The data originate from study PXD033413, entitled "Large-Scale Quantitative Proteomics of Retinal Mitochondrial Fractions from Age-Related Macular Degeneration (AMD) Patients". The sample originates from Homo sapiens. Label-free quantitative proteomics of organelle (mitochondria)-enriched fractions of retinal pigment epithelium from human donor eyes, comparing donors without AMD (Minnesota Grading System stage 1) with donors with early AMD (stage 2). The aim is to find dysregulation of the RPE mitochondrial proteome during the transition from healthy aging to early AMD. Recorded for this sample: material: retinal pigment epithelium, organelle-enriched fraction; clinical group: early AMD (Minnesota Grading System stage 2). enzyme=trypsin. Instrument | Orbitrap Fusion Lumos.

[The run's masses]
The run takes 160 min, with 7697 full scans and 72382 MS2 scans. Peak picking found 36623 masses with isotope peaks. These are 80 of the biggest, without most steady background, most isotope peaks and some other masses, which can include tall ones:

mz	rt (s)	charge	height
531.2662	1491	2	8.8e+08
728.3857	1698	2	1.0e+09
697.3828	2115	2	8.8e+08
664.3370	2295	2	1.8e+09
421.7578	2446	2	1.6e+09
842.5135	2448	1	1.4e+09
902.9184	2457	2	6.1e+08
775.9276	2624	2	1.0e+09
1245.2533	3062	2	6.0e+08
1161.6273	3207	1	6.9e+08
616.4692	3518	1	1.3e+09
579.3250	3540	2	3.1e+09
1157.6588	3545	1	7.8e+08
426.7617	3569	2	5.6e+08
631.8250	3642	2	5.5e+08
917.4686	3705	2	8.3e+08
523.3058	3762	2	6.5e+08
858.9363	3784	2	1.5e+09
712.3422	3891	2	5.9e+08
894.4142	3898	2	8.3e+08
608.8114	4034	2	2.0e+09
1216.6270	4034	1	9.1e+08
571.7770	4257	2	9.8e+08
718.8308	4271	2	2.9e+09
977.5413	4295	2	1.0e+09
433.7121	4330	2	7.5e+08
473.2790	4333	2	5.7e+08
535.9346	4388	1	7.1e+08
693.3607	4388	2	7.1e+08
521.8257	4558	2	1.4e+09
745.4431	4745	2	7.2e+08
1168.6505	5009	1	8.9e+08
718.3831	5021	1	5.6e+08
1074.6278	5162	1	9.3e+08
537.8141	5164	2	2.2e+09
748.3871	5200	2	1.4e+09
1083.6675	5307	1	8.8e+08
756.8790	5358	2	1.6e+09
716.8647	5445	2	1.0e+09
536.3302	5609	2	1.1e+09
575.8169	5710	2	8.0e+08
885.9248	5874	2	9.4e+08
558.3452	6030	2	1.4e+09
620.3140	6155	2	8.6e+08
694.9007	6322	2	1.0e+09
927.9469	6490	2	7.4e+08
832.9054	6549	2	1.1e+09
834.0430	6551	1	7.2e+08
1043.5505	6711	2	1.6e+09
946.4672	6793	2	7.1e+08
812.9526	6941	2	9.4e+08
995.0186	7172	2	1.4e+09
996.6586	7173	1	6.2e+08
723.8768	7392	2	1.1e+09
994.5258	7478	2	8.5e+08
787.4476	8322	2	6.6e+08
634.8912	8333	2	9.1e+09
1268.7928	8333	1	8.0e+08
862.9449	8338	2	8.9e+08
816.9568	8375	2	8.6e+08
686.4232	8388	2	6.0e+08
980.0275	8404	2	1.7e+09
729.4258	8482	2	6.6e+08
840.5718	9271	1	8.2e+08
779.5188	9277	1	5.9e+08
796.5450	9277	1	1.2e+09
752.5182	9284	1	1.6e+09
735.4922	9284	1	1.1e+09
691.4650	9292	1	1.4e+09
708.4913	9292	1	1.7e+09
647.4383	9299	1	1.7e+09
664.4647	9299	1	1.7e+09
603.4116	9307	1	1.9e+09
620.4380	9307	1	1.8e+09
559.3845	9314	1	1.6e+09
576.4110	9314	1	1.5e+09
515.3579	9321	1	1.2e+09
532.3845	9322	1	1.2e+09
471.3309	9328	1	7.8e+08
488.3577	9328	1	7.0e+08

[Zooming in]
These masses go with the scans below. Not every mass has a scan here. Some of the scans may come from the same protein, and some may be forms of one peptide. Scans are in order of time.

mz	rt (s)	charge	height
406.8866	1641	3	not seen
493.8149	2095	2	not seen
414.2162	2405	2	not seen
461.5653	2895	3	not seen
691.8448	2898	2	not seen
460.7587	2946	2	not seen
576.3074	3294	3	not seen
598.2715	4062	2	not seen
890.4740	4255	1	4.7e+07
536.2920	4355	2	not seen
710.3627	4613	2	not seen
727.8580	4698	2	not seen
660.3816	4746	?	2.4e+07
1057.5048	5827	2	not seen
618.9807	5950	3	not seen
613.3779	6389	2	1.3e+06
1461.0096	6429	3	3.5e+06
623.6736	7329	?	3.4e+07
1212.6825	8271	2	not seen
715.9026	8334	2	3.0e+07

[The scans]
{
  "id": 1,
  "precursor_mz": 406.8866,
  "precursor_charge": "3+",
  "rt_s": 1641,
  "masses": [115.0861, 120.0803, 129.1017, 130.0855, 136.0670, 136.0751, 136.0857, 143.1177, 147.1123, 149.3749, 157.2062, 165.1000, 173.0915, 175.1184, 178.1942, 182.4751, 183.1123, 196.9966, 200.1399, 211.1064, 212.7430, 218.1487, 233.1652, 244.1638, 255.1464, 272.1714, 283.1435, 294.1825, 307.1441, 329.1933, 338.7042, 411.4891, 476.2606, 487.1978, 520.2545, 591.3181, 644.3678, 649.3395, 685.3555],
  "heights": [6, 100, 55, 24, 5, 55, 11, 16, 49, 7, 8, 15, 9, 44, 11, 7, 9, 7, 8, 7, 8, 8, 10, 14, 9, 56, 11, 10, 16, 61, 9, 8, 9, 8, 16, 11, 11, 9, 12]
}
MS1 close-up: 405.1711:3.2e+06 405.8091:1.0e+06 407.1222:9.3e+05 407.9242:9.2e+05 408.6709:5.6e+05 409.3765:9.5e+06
Plausible peptides:
1. KKLEDEFPGR - 0.90
Source protein: Selenoprotein W (SELENOW, P63302)
Matched peaks: 120.08 = Imm-F, 129.10 = b2++, 165.10 = y3++, 175.12 = y1, 329.19 = y3, 476.26 = y4

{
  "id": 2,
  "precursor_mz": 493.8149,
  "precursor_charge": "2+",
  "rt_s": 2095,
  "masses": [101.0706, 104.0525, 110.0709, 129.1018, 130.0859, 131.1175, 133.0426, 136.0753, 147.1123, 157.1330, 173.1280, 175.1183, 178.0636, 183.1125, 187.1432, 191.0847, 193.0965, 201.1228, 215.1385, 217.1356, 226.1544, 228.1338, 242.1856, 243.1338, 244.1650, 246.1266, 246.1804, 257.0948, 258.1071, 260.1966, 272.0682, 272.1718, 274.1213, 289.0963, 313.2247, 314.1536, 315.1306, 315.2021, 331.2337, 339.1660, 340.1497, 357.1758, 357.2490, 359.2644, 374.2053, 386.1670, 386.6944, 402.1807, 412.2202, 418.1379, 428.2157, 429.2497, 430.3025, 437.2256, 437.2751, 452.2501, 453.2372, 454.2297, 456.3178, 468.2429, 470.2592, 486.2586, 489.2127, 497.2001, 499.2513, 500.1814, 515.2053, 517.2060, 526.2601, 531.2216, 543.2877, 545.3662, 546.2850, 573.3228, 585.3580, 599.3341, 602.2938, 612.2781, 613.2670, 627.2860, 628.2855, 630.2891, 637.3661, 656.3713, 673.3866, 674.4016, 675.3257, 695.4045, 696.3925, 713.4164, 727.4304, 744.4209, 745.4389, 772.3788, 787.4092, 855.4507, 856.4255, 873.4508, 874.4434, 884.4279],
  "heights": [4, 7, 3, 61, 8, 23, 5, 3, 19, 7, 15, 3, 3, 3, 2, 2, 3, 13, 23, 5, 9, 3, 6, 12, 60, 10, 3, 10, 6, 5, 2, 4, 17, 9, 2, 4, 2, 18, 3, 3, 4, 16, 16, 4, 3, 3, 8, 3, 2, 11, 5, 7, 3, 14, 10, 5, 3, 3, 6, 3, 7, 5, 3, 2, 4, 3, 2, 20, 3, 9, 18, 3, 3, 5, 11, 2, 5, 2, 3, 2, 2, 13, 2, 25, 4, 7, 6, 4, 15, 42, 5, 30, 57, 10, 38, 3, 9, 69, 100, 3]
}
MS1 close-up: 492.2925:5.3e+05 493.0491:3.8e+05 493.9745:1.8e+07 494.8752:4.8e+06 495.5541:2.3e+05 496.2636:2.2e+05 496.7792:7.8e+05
Plausible peptides:
1. LKAETLALK - 0.90
Source protein: UDP-glucuronosyltransferase 3A2 (UGT3A2, Q3SY77)
Matched peaks: 129.10 = y1-H2O, 130.09 = y1-NH3, 147.11 = y1, 242.19 = b2, 260.20 = y2, 313.22 = b3, 331.23 = y3, 437.28 = y8++, 545.37 = y5, 674.40 = y6, 727.43 = b7, 745.44 = y7
Apparently also in the isolation window: IC(cam)QEVLPK (2+), giving 244.17 = y2, 274.12 = b2, 357.25 = y3, 402.18 = b3, 456.32 = y4, 531.22 = b4, 585.36 = y5, 630.29 = b5, 713.42 = y6, 873.45 = y7

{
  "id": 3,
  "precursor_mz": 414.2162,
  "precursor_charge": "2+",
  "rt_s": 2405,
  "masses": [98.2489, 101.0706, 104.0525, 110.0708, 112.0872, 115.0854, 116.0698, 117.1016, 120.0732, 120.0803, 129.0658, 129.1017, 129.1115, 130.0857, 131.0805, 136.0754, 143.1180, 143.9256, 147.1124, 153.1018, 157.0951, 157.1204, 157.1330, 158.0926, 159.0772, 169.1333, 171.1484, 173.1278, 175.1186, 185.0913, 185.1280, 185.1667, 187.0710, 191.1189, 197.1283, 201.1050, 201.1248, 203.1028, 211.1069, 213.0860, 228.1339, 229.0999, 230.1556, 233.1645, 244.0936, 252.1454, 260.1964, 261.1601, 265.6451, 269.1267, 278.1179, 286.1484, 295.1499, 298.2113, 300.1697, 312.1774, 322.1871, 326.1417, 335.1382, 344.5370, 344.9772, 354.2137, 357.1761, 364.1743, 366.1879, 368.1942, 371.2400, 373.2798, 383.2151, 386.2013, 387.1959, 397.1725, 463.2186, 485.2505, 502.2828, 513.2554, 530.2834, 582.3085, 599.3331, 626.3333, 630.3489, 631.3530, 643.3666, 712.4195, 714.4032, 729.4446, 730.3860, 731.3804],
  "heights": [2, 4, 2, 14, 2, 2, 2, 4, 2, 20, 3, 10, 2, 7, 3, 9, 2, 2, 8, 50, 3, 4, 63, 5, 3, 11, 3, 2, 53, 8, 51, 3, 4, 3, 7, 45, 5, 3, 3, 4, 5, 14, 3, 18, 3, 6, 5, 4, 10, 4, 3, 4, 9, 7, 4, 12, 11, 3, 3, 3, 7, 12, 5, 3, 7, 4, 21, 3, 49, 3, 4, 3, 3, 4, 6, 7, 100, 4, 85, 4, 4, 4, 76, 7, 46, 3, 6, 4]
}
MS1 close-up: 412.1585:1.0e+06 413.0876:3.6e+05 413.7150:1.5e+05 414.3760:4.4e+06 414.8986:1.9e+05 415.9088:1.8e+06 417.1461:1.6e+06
Plausible peptides:
1. PMPMPVR - 0.98
Source protein: Dystrobrevin beta (DTNB, O60941)
Matched peaks: 104.05 = Imm-M, 112.09 = Imm-R-NH3, 158.09 = y1-NH3, 175.12 = y1, 201.11 = a2, 229.10 = b2, 300.17 = y5++, 354.21 = y3-NH3, 357.18 = y6-NH3++, 371.24 = y3, 485.25 = y4-NH3, 502.28 = y4, 582.31 = y5-NH3, 599.33 = y5

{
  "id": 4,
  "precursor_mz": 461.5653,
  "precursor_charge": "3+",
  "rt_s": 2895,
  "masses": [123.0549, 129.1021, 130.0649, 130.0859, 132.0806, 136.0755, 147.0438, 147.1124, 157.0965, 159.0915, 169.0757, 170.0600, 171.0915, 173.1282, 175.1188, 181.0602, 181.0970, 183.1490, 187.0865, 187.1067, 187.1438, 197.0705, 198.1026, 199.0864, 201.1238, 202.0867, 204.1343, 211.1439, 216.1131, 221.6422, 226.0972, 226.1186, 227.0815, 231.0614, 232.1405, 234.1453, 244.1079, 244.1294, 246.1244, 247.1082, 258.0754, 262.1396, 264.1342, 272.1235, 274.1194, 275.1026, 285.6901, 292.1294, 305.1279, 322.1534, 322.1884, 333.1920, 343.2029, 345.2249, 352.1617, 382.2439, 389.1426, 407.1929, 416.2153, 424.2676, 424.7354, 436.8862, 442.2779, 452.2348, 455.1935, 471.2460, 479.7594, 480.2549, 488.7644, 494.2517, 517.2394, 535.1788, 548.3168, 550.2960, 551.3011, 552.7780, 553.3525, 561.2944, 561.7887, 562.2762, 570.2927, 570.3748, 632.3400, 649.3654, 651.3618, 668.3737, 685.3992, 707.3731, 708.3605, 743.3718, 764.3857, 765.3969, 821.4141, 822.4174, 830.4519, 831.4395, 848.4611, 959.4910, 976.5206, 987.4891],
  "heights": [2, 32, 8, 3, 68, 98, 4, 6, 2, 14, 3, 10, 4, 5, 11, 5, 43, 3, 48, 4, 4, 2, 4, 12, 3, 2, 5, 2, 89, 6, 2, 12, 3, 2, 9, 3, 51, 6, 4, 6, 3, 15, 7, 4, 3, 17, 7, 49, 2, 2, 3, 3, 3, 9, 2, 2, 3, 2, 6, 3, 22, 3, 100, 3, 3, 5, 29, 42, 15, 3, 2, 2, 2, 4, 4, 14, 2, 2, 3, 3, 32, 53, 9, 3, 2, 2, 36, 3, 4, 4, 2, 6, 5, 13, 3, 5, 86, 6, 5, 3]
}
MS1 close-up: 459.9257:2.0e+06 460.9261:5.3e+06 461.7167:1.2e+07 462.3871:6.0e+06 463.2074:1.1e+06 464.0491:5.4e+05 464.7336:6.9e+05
Plausible peptides:
1. GWYQYDKPLGR - 0.99
Source protein: Peroxisomal bifunctional enzyme (EHHADH, Q08426)
Matched peaks: 136.08 = Imm-Y, 159.09 = Imm-W, 175.12 = y1, 183.15 = PL-CO internal, 211.14 = PL internal, 216.11 = a2, 221.64 = y4++, 226.10 = b2-H2O, 232.14 = y2, 244.11 = b2, 244.13 = DK internal, 264.13 = YQ-CO internal, 285.69 = y5++, 292.13 = YQ internal, 343.20 = y6++, 345.22 = y3, 407.19 = YDK internal, 424.27 = y4-H2O, 424.74 = y7++, 442.28 = y4, 455.19 = YQY internal, 479.76 = y8-H2O++, 480.25 = y8-NH3++, 488.76 = y8++, 561.29 = y9-H2O++, 570.29 = y9++, 570.37 = y5, 668.37 = y6-NH3, 685.40 = y6, 830.45 = y7-H2O, 831.44 = y7-NH3, 848.46 = y7, 959.49 = y8-NH3, 976.52 = y8

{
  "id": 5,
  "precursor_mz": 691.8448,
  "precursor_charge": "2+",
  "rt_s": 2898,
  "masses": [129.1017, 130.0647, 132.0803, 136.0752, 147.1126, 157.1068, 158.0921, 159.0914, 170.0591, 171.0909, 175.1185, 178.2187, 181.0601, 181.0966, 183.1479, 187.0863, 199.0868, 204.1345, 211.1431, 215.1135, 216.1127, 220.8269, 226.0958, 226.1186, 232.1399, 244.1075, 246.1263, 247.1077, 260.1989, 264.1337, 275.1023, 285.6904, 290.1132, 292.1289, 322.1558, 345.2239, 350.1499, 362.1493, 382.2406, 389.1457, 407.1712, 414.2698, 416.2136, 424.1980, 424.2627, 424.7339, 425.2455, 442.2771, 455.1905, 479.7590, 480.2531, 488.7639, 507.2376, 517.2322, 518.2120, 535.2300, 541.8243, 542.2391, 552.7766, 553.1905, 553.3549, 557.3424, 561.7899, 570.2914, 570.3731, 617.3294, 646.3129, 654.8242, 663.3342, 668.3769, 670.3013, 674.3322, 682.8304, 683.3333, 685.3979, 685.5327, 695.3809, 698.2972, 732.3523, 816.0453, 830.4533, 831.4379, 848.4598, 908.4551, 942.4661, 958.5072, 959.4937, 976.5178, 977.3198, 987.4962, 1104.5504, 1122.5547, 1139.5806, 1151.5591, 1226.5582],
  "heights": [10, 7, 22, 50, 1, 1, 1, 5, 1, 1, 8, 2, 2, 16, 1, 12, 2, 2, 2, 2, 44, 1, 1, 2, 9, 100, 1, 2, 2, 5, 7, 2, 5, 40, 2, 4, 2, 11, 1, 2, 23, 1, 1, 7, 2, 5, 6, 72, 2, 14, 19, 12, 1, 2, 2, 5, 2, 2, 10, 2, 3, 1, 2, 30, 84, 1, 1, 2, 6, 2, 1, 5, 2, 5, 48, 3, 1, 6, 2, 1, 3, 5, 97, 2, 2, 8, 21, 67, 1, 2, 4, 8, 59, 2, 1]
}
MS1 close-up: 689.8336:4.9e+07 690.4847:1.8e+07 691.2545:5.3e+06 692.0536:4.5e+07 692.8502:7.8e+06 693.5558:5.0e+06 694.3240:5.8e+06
Same neutral mass as scan 4, at another charge and at about the same time. Recurring here: scan 4's y5, y5++, y6, y7, y7++, y8, y8++ and y9++.
Plausible peptides:
1. GWYQYDKPLGR - 0.99
Source protein: Peroxisomal bifunctional enzyme (EHHADH, Q08426)
Matched peaks: 136.08 = Imm-Y, 157.11 = y1-H2O, 158.09 = y1-NH3, 159.09 = Imm-W, 175.12 = y1, 183.15 = PL-CO internal, 211.14 = PL internal, 215.11 = y2-NH3, 216.11 = a2, 226.10 = b2-H2O, 232.14 = y2, 244.11 = b2, 264.13 = YQ-CO internal, 285.69 = y5++, 292.13 = YQ internal, 322.16 = WY-CO internal, 345.22 = y3, 350.15 = WY internal, 407.17 = b3, 424.26 = y4-H2O, 424.73 = y7++, 425.25 = y4-NH3, 442.28 = y4, 455.19 = YQY internal, 479.76 = y8-H2O++, 480.25 = y8-NH3++, 488.76 = y8++, 507.24 = a4, 535.23 = b4, 570.29 = y9++, 570.37 = y5, 654.82 = y10-NH3++, 663.33 = y10++, 668.38 = y6-NH3, 670.30 = a5, 683.33 = parent-NH3++, 685.40 = y6, 698.30 = b5, 830.45 = y7-H2O, 831.44 = y7-NH3, 848.46 = y7, 958.51 = y8-H2O, 959.49 = y8-NH3, 976.52 = y8, 1122.55 = y9-NH3, 1139.58 = y9, 1151.56 = b9

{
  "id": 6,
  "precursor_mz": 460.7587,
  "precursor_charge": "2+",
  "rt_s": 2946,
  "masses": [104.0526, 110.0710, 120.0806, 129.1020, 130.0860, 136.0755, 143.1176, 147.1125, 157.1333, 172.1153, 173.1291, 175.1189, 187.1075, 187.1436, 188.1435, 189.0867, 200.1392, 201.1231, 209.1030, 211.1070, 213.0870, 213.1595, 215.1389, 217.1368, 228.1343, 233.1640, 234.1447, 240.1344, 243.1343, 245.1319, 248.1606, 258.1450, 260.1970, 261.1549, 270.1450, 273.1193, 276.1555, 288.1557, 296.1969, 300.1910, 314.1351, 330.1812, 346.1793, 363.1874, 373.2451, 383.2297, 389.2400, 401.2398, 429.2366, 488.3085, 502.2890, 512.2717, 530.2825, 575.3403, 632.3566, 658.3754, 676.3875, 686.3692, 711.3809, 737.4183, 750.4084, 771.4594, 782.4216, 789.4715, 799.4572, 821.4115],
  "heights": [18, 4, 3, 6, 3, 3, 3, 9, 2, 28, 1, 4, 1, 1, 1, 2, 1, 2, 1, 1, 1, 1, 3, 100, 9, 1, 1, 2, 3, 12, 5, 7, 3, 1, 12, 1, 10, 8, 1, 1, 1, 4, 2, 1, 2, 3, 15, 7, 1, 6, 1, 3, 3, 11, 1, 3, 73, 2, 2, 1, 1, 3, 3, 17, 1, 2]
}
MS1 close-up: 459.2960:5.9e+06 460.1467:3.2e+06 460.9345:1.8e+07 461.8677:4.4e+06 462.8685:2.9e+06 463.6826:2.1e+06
Plausible peptides:
1. MITSVLEK - 0.99
Source protein: Peroxisomal bifunctional enzyme (EHHADH, Q08426)
Matched peaks: 104.05 = Imm-M, 129.10 = y1-H2O, 130.09 = y1-NH3, 147.11 = y1, 187.11 = SV internal, 187.14 = IT-CO internal, 189.09 = TS internal, 213.16 = VL internal, 215.14 = IT internal, 217.14 = a2, 243.13 = LE internal, 245.13 = b2, 258.15 = y2-H2O, 270.15 = TSV-H2O internal, 276.16 = y2, 288.16 = TSV internal, 300.19 = SVL internal, 330.18 = y6-NH3++, 346.18 = b3, 389.24 = y3, 401.24 = ITSV internal, 429.24 = SVLE internal, 488.31 = y4, 575.34 = y5, 658.38 = y6-H2O, 676.39 = y6, 771.46 = y7-H2O, 789.47 = y7

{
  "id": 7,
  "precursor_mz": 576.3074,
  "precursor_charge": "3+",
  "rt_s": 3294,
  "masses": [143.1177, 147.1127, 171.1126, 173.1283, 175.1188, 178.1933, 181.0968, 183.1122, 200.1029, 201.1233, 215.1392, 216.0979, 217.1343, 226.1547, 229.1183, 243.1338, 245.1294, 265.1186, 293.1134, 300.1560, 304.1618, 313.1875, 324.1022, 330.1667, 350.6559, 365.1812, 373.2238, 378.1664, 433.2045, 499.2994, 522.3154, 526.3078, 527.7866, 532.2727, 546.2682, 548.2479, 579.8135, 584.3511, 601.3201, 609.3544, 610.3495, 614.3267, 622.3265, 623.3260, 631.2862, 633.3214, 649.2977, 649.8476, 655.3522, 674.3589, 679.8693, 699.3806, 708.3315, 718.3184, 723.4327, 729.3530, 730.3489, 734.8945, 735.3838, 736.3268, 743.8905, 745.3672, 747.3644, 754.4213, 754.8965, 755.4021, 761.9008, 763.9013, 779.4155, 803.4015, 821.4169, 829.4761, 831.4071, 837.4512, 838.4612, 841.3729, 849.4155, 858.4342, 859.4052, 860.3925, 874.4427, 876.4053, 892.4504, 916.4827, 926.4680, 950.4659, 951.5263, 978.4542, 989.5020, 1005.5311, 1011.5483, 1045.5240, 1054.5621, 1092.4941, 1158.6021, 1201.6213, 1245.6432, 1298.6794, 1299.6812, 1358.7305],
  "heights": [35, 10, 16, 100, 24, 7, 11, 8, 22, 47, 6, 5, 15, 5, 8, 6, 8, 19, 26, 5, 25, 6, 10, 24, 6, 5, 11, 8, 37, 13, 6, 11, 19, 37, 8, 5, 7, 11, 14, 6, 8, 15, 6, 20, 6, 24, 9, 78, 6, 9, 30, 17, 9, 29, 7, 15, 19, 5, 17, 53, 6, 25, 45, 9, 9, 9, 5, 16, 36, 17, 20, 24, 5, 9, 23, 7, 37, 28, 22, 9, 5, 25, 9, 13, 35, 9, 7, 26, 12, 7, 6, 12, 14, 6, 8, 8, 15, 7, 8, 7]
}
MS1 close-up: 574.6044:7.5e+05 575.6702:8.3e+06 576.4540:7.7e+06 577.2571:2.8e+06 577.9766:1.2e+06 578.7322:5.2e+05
Plausible peptides:
1. TVEVPFKGDVEHTIR - 0.99
Source protein: GMP reductase 2 (GMPR2, Q9P2T1)
Matched peaks: 173.13 = a2, 175.12 = y1, 183.11 = b2-H2O, 201.12 = b2, 330.17 = b3, 373.22 = PFK internal, 526.31 = y4, 527.79 = y9++, 649.85 = y11++, 655.35 = y5, 699.38 = y12++, 754.42 = y6, 754.90 = y13-H2O++, 755.40 = y13-H2O++ isotope, 763.90 = y13++, 926.47 = y8, 1054.56 = y9, 1201.62 = b11, 1298.68 = y11, 1299.68 = y11 isotope
Apparently also in the isolation window: ERDFTSLENTVEER (3+), giving 304.16 = y2, 433.20 = y3, 532.27 = y4, 548.25 = b4, 633.32 = y5, 649.30 = b5, 736.33 = b6, 747.36 = y6, 849.42 = b7, 876.41 = y7, 978.45 = b8, 1092.49 = b9

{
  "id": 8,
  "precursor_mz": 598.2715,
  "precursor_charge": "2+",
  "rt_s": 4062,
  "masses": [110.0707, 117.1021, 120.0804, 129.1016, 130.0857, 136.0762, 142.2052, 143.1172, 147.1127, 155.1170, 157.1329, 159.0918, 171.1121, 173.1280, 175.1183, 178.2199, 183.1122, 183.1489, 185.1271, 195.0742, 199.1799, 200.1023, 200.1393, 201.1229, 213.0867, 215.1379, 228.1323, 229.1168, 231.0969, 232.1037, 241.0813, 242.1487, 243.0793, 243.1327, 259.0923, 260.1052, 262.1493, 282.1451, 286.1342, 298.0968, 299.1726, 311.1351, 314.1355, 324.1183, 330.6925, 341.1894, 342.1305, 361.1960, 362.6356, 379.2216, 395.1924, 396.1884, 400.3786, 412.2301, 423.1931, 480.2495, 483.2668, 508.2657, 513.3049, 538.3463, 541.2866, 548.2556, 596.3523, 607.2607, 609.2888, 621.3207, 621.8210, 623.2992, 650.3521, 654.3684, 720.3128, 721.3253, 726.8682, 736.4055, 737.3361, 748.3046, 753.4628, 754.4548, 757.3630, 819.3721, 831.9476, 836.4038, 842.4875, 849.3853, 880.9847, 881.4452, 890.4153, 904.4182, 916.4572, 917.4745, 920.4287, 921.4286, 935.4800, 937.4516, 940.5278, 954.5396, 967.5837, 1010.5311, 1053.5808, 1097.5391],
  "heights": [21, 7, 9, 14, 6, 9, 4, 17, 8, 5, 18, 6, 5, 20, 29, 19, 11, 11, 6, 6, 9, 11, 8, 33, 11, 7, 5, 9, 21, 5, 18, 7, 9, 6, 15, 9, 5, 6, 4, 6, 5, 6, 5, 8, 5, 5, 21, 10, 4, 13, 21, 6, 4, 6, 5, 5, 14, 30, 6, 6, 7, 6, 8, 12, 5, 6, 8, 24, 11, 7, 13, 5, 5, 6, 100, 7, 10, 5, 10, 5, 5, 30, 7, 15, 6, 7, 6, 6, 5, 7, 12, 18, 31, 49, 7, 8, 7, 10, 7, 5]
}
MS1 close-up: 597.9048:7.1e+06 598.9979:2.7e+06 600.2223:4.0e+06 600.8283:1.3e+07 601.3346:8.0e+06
Plausible peptides:
1. EETVNDFWR - 0.99
Source protein: Receptor-type tyrosine-protein phosphatase alpha (PTPRA, P18433)
Matched peaks: 120.08 = Imm-F, 159.09 = Imm-W, 175.12 = y1, 231.10 = a2, 241.08 = b2-H2O, 259.09 = b2, 342.13 = b3-H2O, 361.20 = y2, 508.27 = y3, 623.30 = y4, 720.31 = y5-NH3, 737.34 = y5, 819.37 = y6-NH3, 836.40 = y6, 920.43 = y7-NH3, 937.45 = y7
Apparently also in the isolation window: EVAQQAVDADVHAVGISTLAAGHK (4+), giving 147.11 = y1, 229.12 = b2, 412.23 = y4, 483.27 = y5, 596.35 = y6, 954.54 = y10

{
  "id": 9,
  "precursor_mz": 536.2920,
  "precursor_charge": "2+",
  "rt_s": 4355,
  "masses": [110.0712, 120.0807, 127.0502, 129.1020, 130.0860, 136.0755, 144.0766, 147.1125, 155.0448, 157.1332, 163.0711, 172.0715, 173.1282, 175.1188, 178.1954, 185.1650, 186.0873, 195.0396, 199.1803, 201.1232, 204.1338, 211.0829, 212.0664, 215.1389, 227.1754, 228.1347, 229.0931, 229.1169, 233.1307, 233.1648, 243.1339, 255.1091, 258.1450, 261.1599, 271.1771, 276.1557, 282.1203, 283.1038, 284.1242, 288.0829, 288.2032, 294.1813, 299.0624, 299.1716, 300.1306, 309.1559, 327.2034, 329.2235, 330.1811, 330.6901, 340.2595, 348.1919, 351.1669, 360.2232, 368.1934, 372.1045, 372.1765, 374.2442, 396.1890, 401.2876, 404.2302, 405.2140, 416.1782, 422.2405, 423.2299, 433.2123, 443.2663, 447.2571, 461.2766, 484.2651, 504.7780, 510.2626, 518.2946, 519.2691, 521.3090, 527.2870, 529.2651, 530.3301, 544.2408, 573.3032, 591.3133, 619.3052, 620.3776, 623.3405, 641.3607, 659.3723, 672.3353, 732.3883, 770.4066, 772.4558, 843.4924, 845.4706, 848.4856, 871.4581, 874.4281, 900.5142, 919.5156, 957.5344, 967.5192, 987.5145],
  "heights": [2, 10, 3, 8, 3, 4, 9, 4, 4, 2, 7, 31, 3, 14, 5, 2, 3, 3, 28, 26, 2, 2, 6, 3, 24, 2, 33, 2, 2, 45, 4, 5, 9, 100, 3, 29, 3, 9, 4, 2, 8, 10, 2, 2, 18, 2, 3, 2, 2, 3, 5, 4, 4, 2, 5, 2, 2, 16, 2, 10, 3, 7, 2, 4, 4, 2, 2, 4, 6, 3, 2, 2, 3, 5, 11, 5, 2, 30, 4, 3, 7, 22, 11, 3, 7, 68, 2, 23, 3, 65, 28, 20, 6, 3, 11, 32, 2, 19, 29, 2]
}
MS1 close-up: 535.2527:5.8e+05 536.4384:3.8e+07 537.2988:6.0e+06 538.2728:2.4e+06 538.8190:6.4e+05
Plausible peptides:
1. NGGALEELIR - 0.99
Source protein: Dehydrogenase/reductase SDR family member 7B (DHRS7B, Q6IAN0)
Matched peaks: 144.08 = a2, 155.04 = b2-NH3, 172.07 = b2, 175.12 = y1, 186.09 = GGA internal, 211.08 = b3-H2O, 212.07 = b3-NH3, 229.09 = b3, 271.18 = y2-NH3, 282.12 = b4-H2O, 283.10 = b4-NH3, 288.20 = y2, 299.17 = GGAL internal, 300.13 = b4, 372.18 = LEE internal, 396.19 = b5-NH3, 401.29 = y3, 527.29 = parent-H2O++, 530.33 = y4, 641.36 = y5-H2O, 659.37 = y5, 772.46 = y6, 843.49 = y7, 900.51 = y8, 957.53 = y9

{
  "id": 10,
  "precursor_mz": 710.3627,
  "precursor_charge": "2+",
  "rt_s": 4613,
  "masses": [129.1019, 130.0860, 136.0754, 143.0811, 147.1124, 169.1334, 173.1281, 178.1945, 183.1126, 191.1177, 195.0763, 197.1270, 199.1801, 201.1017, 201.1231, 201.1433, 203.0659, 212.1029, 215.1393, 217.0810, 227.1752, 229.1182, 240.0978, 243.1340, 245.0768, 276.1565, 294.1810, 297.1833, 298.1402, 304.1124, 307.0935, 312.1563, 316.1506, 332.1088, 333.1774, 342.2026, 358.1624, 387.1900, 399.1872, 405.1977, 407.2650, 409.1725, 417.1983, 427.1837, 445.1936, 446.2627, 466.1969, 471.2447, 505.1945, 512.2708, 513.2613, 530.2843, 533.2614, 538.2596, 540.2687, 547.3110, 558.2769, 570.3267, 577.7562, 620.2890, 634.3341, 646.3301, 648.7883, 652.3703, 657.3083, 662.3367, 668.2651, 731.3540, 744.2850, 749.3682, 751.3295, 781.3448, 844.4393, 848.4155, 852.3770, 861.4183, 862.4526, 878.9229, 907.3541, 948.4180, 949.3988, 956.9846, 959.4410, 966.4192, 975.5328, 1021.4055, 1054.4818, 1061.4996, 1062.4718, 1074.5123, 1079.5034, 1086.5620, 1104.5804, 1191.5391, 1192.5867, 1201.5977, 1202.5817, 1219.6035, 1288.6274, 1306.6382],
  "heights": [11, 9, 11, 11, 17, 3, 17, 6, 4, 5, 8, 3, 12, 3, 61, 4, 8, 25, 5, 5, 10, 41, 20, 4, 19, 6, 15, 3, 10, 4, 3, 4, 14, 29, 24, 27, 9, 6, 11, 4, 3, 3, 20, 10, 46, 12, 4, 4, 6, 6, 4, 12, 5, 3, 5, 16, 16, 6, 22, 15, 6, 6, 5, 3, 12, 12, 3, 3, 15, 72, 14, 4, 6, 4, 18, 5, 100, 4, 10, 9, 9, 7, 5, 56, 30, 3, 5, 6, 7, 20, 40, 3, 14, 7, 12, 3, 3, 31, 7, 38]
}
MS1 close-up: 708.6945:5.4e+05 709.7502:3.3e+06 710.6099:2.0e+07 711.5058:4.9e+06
Plausible peptides:
1. ISDEILSDTIGEK - 0.99
Source protein: Transmembrane protein 184C (TMEM184C, Q9NVA4)
Matched peaks: 129.10 = y1-H2O, 130.09 = y1-NH3, 147.11 = y1, 173.13 = a2, 183.11 = b2-H2O, 197.13 = TI-H2O internal, 199.18 = IL-CO internal, 201.12 = b2, 203.07 = SD internal, 215.14 = TI internal, 217.08 = DT internal, 227.18 = IL internal, 243.13 = EI internal, 245.08 = DE internal, 276.16 = y2, 298.14 = b3-H2O, 304.11 = SDT internal, 316.15 = b3, 332.11 = SDE internal, 333.18 = y3, 358.16 = DEI internal, 387.19 = DTIG internal, 417.20 = a4, 427.18 = b4-H2O, 445.19 = b4, 446.26 = y4, 471.24 = DEIL internal, 530.28 = y5-NH3, 540.27 = b5-H2O, 547.31 = y5, 558.28 = b5, 662.34 = y6, 731.35 = y7-H2O, 749.37 = y7, 844.44 = y8-H2O, 862.45 = y8, 975.53 = y9, 1086.56 = y10-H2O, 1104.58 = y10, 1201.60 = y11-H2O, 1202.58 = y11-NH3, 1219.60 = y11, 1288.63 = y12-H2O, 1306.64 = y12
Apparently also in the isolation window: DLLLNTMSQEEK (2+), giving 229.12 = b2, 342.20 = b3, 405.20 = y3, 620.29 = y5, 751.33 = y6, 852.38 = y7, 966.42 = y8, 1079.50 = y9, 1192.59 = y10

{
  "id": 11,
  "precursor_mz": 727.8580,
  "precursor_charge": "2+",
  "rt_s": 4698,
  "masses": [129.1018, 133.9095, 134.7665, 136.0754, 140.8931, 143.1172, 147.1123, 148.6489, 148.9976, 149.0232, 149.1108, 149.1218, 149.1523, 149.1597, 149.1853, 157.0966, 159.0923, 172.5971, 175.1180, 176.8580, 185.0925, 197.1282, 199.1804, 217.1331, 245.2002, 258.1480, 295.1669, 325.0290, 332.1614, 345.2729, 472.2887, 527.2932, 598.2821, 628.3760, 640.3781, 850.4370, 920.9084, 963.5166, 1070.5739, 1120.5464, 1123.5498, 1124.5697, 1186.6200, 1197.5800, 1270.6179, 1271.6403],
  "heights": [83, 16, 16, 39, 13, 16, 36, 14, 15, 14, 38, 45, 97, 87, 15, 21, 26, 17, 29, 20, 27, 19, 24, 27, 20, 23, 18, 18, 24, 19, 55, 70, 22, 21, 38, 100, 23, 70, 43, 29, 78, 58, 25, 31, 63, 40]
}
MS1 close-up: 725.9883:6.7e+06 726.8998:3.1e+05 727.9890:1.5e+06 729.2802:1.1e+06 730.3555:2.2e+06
Plausible peptides:
1. SPFC(cam)LTNYPVTR - 0.99
Source protein: Post-GPI attachment to proteins factor 6 (PGAP6, Q9HCN3)
Matched peaks: 136.08 = Imm-Y, 157.10 = a2, 175.12 = y1, 185.09 = b2, 332.16 = b3, 472.29 = y4, 850.44 = y7, 963.52 = y8, 1123.55 = y9, 1270.62 = y10

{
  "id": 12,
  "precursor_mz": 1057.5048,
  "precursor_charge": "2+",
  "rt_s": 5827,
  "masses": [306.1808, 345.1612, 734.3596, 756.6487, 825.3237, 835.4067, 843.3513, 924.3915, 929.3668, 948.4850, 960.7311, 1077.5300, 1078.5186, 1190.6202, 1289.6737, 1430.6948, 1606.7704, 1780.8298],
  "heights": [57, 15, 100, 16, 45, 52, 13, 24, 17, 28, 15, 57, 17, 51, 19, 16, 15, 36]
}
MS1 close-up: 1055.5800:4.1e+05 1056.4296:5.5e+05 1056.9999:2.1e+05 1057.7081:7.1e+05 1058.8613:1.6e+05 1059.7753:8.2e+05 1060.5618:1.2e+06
Plausible peptides:
1. GLYSSSDDVIELTPSNFNR - 0.90
Source protein: Protein disulfide-isomerase A6 (PDIA6, Q15084)
Matched peaks: 306.18 = a3, 734.36 = y6, 825.32 = b8, 835.41 = y7, 924.39 = b9, 948.49 = y8, 1077.53 = y9, 1190.62 = y10, 1289.67 = y11, 1606.77 = y14, 1780.83 = y16

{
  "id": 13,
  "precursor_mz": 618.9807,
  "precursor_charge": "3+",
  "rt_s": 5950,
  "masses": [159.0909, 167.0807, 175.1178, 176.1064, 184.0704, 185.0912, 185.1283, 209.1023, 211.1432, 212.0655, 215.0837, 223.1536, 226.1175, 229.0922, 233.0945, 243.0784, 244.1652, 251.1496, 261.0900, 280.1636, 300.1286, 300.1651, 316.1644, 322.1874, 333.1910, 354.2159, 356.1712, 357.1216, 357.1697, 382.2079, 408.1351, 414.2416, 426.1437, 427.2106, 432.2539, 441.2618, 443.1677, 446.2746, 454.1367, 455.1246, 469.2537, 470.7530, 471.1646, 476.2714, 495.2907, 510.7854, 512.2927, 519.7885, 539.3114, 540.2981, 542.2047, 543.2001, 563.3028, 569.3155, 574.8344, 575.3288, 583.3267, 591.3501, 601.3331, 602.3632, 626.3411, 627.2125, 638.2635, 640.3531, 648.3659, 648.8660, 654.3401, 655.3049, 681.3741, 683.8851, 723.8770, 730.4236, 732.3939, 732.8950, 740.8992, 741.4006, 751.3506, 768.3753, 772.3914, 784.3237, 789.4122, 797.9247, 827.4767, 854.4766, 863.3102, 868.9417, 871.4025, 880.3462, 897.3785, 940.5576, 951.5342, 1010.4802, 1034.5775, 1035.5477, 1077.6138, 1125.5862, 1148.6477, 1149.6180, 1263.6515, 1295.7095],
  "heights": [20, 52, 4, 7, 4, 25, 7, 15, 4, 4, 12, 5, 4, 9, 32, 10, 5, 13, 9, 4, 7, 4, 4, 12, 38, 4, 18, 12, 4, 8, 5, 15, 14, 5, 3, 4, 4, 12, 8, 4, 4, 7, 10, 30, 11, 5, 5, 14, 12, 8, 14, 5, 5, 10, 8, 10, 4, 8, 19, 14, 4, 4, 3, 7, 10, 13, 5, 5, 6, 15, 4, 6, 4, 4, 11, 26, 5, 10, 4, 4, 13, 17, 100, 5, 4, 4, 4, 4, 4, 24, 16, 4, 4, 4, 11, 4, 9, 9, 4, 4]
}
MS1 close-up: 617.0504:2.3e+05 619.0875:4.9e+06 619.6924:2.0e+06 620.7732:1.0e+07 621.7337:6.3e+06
Plausible peptides:
1. EMNNAFAHLPQGVIWK - 0.99
Source protein: UDP-glucuronosyltransferase 3A2 (UGT3A2, Q3SY77)
Matched peaks: 159.09 = Imm-W, 209.10 = AH internal, 211.14 = LP internal, 223.15 = HL-CO internal, 226.12 = PQ internal, 229.09 = NN internal, 233.09 = a2, 243.08 = b2-H2O, 251.15 = HL internal, 261.09 = b2, 300.13 = NNA internal, 316.16 = y2-NH3, 322.19 = AHL internal, 333.19 = y2, 356.17 = FAH internal, 357.12 = b3-H2O, 382.21 = PQGV internal, 414.24 = y7++, 427.21 = AFAH internal, 446.27 = y3, 469.25 = FAHL internal, 471.16 = b4-H2O, 495.29 = PQGVI internal, 539.31 = y9++, 542.20 = b5-H2O, 574.83 = y10++, 602.36 = y5, 648.37 = y11++, 648.87 = y11++ isotope, 681.37 = PQGVIW internal, 683.89 = y12++, 730.42 = y6, 732.39 = y13-NH3++, 732.90 = y13-NH3++ isotope, 740.90 = y13++, 789.41 = y14-NH3++, 797.92 = y14++, 827.48 = y7, 940.56 = y8, 1077.61 = y9, 1148.65 = y10, 1295.71 = y11

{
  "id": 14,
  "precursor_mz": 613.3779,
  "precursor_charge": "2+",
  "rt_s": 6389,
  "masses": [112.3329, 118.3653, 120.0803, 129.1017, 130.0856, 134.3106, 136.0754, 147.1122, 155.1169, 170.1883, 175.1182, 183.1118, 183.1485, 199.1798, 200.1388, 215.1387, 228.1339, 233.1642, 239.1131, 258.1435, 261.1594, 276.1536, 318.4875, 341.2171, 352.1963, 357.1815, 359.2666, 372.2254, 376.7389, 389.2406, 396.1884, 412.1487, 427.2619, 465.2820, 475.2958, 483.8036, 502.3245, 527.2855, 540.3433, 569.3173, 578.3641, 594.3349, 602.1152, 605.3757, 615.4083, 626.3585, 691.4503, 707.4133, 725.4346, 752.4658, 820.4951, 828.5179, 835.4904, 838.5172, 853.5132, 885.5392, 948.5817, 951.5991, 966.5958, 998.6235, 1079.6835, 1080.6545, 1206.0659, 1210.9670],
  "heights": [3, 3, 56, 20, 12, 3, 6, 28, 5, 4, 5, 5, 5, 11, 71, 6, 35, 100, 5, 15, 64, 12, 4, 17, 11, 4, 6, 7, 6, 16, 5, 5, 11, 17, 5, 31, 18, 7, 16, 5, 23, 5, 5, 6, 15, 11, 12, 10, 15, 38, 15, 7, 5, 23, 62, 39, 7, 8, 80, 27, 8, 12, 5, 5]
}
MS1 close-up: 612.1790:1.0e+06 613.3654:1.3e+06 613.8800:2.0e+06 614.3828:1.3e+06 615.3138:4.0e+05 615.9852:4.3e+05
Plausible peptides:
1. NLIGGADIIVIK - 0.90
Source protein: Rho-related BTB domain-containing protein 3 (RHOBTB3, O94955)
Matched peaks: 129.10 = y1-H2O, 130.09 = y1-NH3, 147.11 = y1, 200.14 = a2, 228.13 = b2, 341.22 = b3, 359.27 = y3, 828.52 = y8, 885.54 = y9, 998.62 = y10

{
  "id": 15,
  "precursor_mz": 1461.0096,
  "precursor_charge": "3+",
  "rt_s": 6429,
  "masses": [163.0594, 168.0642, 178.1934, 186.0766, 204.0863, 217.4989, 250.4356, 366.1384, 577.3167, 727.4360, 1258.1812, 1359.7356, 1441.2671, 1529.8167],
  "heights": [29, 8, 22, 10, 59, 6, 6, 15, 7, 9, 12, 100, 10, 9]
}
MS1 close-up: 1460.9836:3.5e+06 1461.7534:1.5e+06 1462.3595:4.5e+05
Plausible peptides: no confident match

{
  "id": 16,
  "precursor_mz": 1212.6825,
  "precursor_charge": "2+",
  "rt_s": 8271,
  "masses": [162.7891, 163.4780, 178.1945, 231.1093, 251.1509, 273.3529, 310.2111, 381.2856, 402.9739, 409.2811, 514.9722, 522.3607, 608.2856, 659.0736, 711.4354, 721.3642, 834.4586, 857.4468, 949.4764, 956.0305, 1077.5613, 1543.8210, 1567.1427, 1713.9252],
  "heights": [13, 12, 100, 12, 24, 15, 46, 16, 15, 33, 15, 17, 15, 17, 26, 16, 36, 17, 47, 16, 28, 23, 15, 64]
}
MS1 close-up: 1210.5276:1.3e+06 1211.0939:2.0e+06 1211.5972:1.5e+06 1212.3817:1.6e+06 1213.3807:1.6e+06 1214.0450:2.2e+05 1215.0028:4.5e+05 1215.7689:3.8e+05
Plausible peptides:
1. NELHNLLDKPQLQGIPVLVLGN - 0.90
Source protein: ADP-ribosylation factor-like protein 8A (ARL8A, Q96BM9) (or a close relative)
Matched peaks: 310.21 = IPV internal, 409.28 = PVLV internal, 608.29 = b5, 711.44 = y7, 721.36 = b6, 834.46 = b7, 949.48 = b8, 1077.56 = b9, 1543.82 = b13, 1713.93 = b15

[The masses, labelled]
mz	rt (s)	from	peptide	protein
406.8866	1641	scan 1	KKLEDEFPGR	SELENOW
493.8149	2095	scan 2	LKAETLALK	UGT3A2
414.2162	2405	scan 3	PMPMPVR	DTNB
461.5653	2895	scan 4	GWYQYDKPLGR	EHHADH
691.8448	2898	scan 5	GWYQYDKPLGR	EHHADH
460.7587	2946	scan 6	MITSVLEK	EHHADH
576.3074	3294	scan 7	TVEVPFKGDVEHTIR	GMPR2
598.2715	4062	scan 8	EETVNDFWR	PTPRA
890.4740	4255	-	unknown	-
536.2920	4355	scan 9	NGGALEELIR	DHRS7B
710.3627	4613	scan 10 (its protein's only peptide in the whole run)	ISDEILSDTIGEK	TMEM184C (rests on one peptide)
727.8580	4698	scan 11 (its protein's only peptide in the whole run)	SPFC(cam)LTNYPVTR	PGAP6 (rests on one peptide)
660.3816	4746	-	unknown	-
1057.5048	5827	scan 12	GLYSSSDDVIELTPSNFNR	PDIA6
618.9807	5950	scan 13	EMNNAFAHLPQGVIWK	UGT3A2
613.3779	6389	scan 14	NLIGGADIIVIK	RHOBTB3
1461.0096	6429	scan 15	unknown	-
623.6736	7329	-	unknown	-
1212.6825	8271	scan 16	NELHNLLDKPQLQGIPVLVLGN	ARL8A (or a close relative)
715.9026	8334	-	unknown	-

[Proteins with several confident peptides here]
- Scans 2 and 13: 2 peptides of UDP-glucuronosyltransferase 3A2 (UGT3A2, Q3SY77). These scans cover residues 315-330 and 415-423 of its 523 residues.
- Scans 4, 5 and 6: 2 peptides of Peroxisomal bifunctional enzyme (EHHADH, Q08426). These scans cover residues 339-346 and 578-588 of its 723 residues.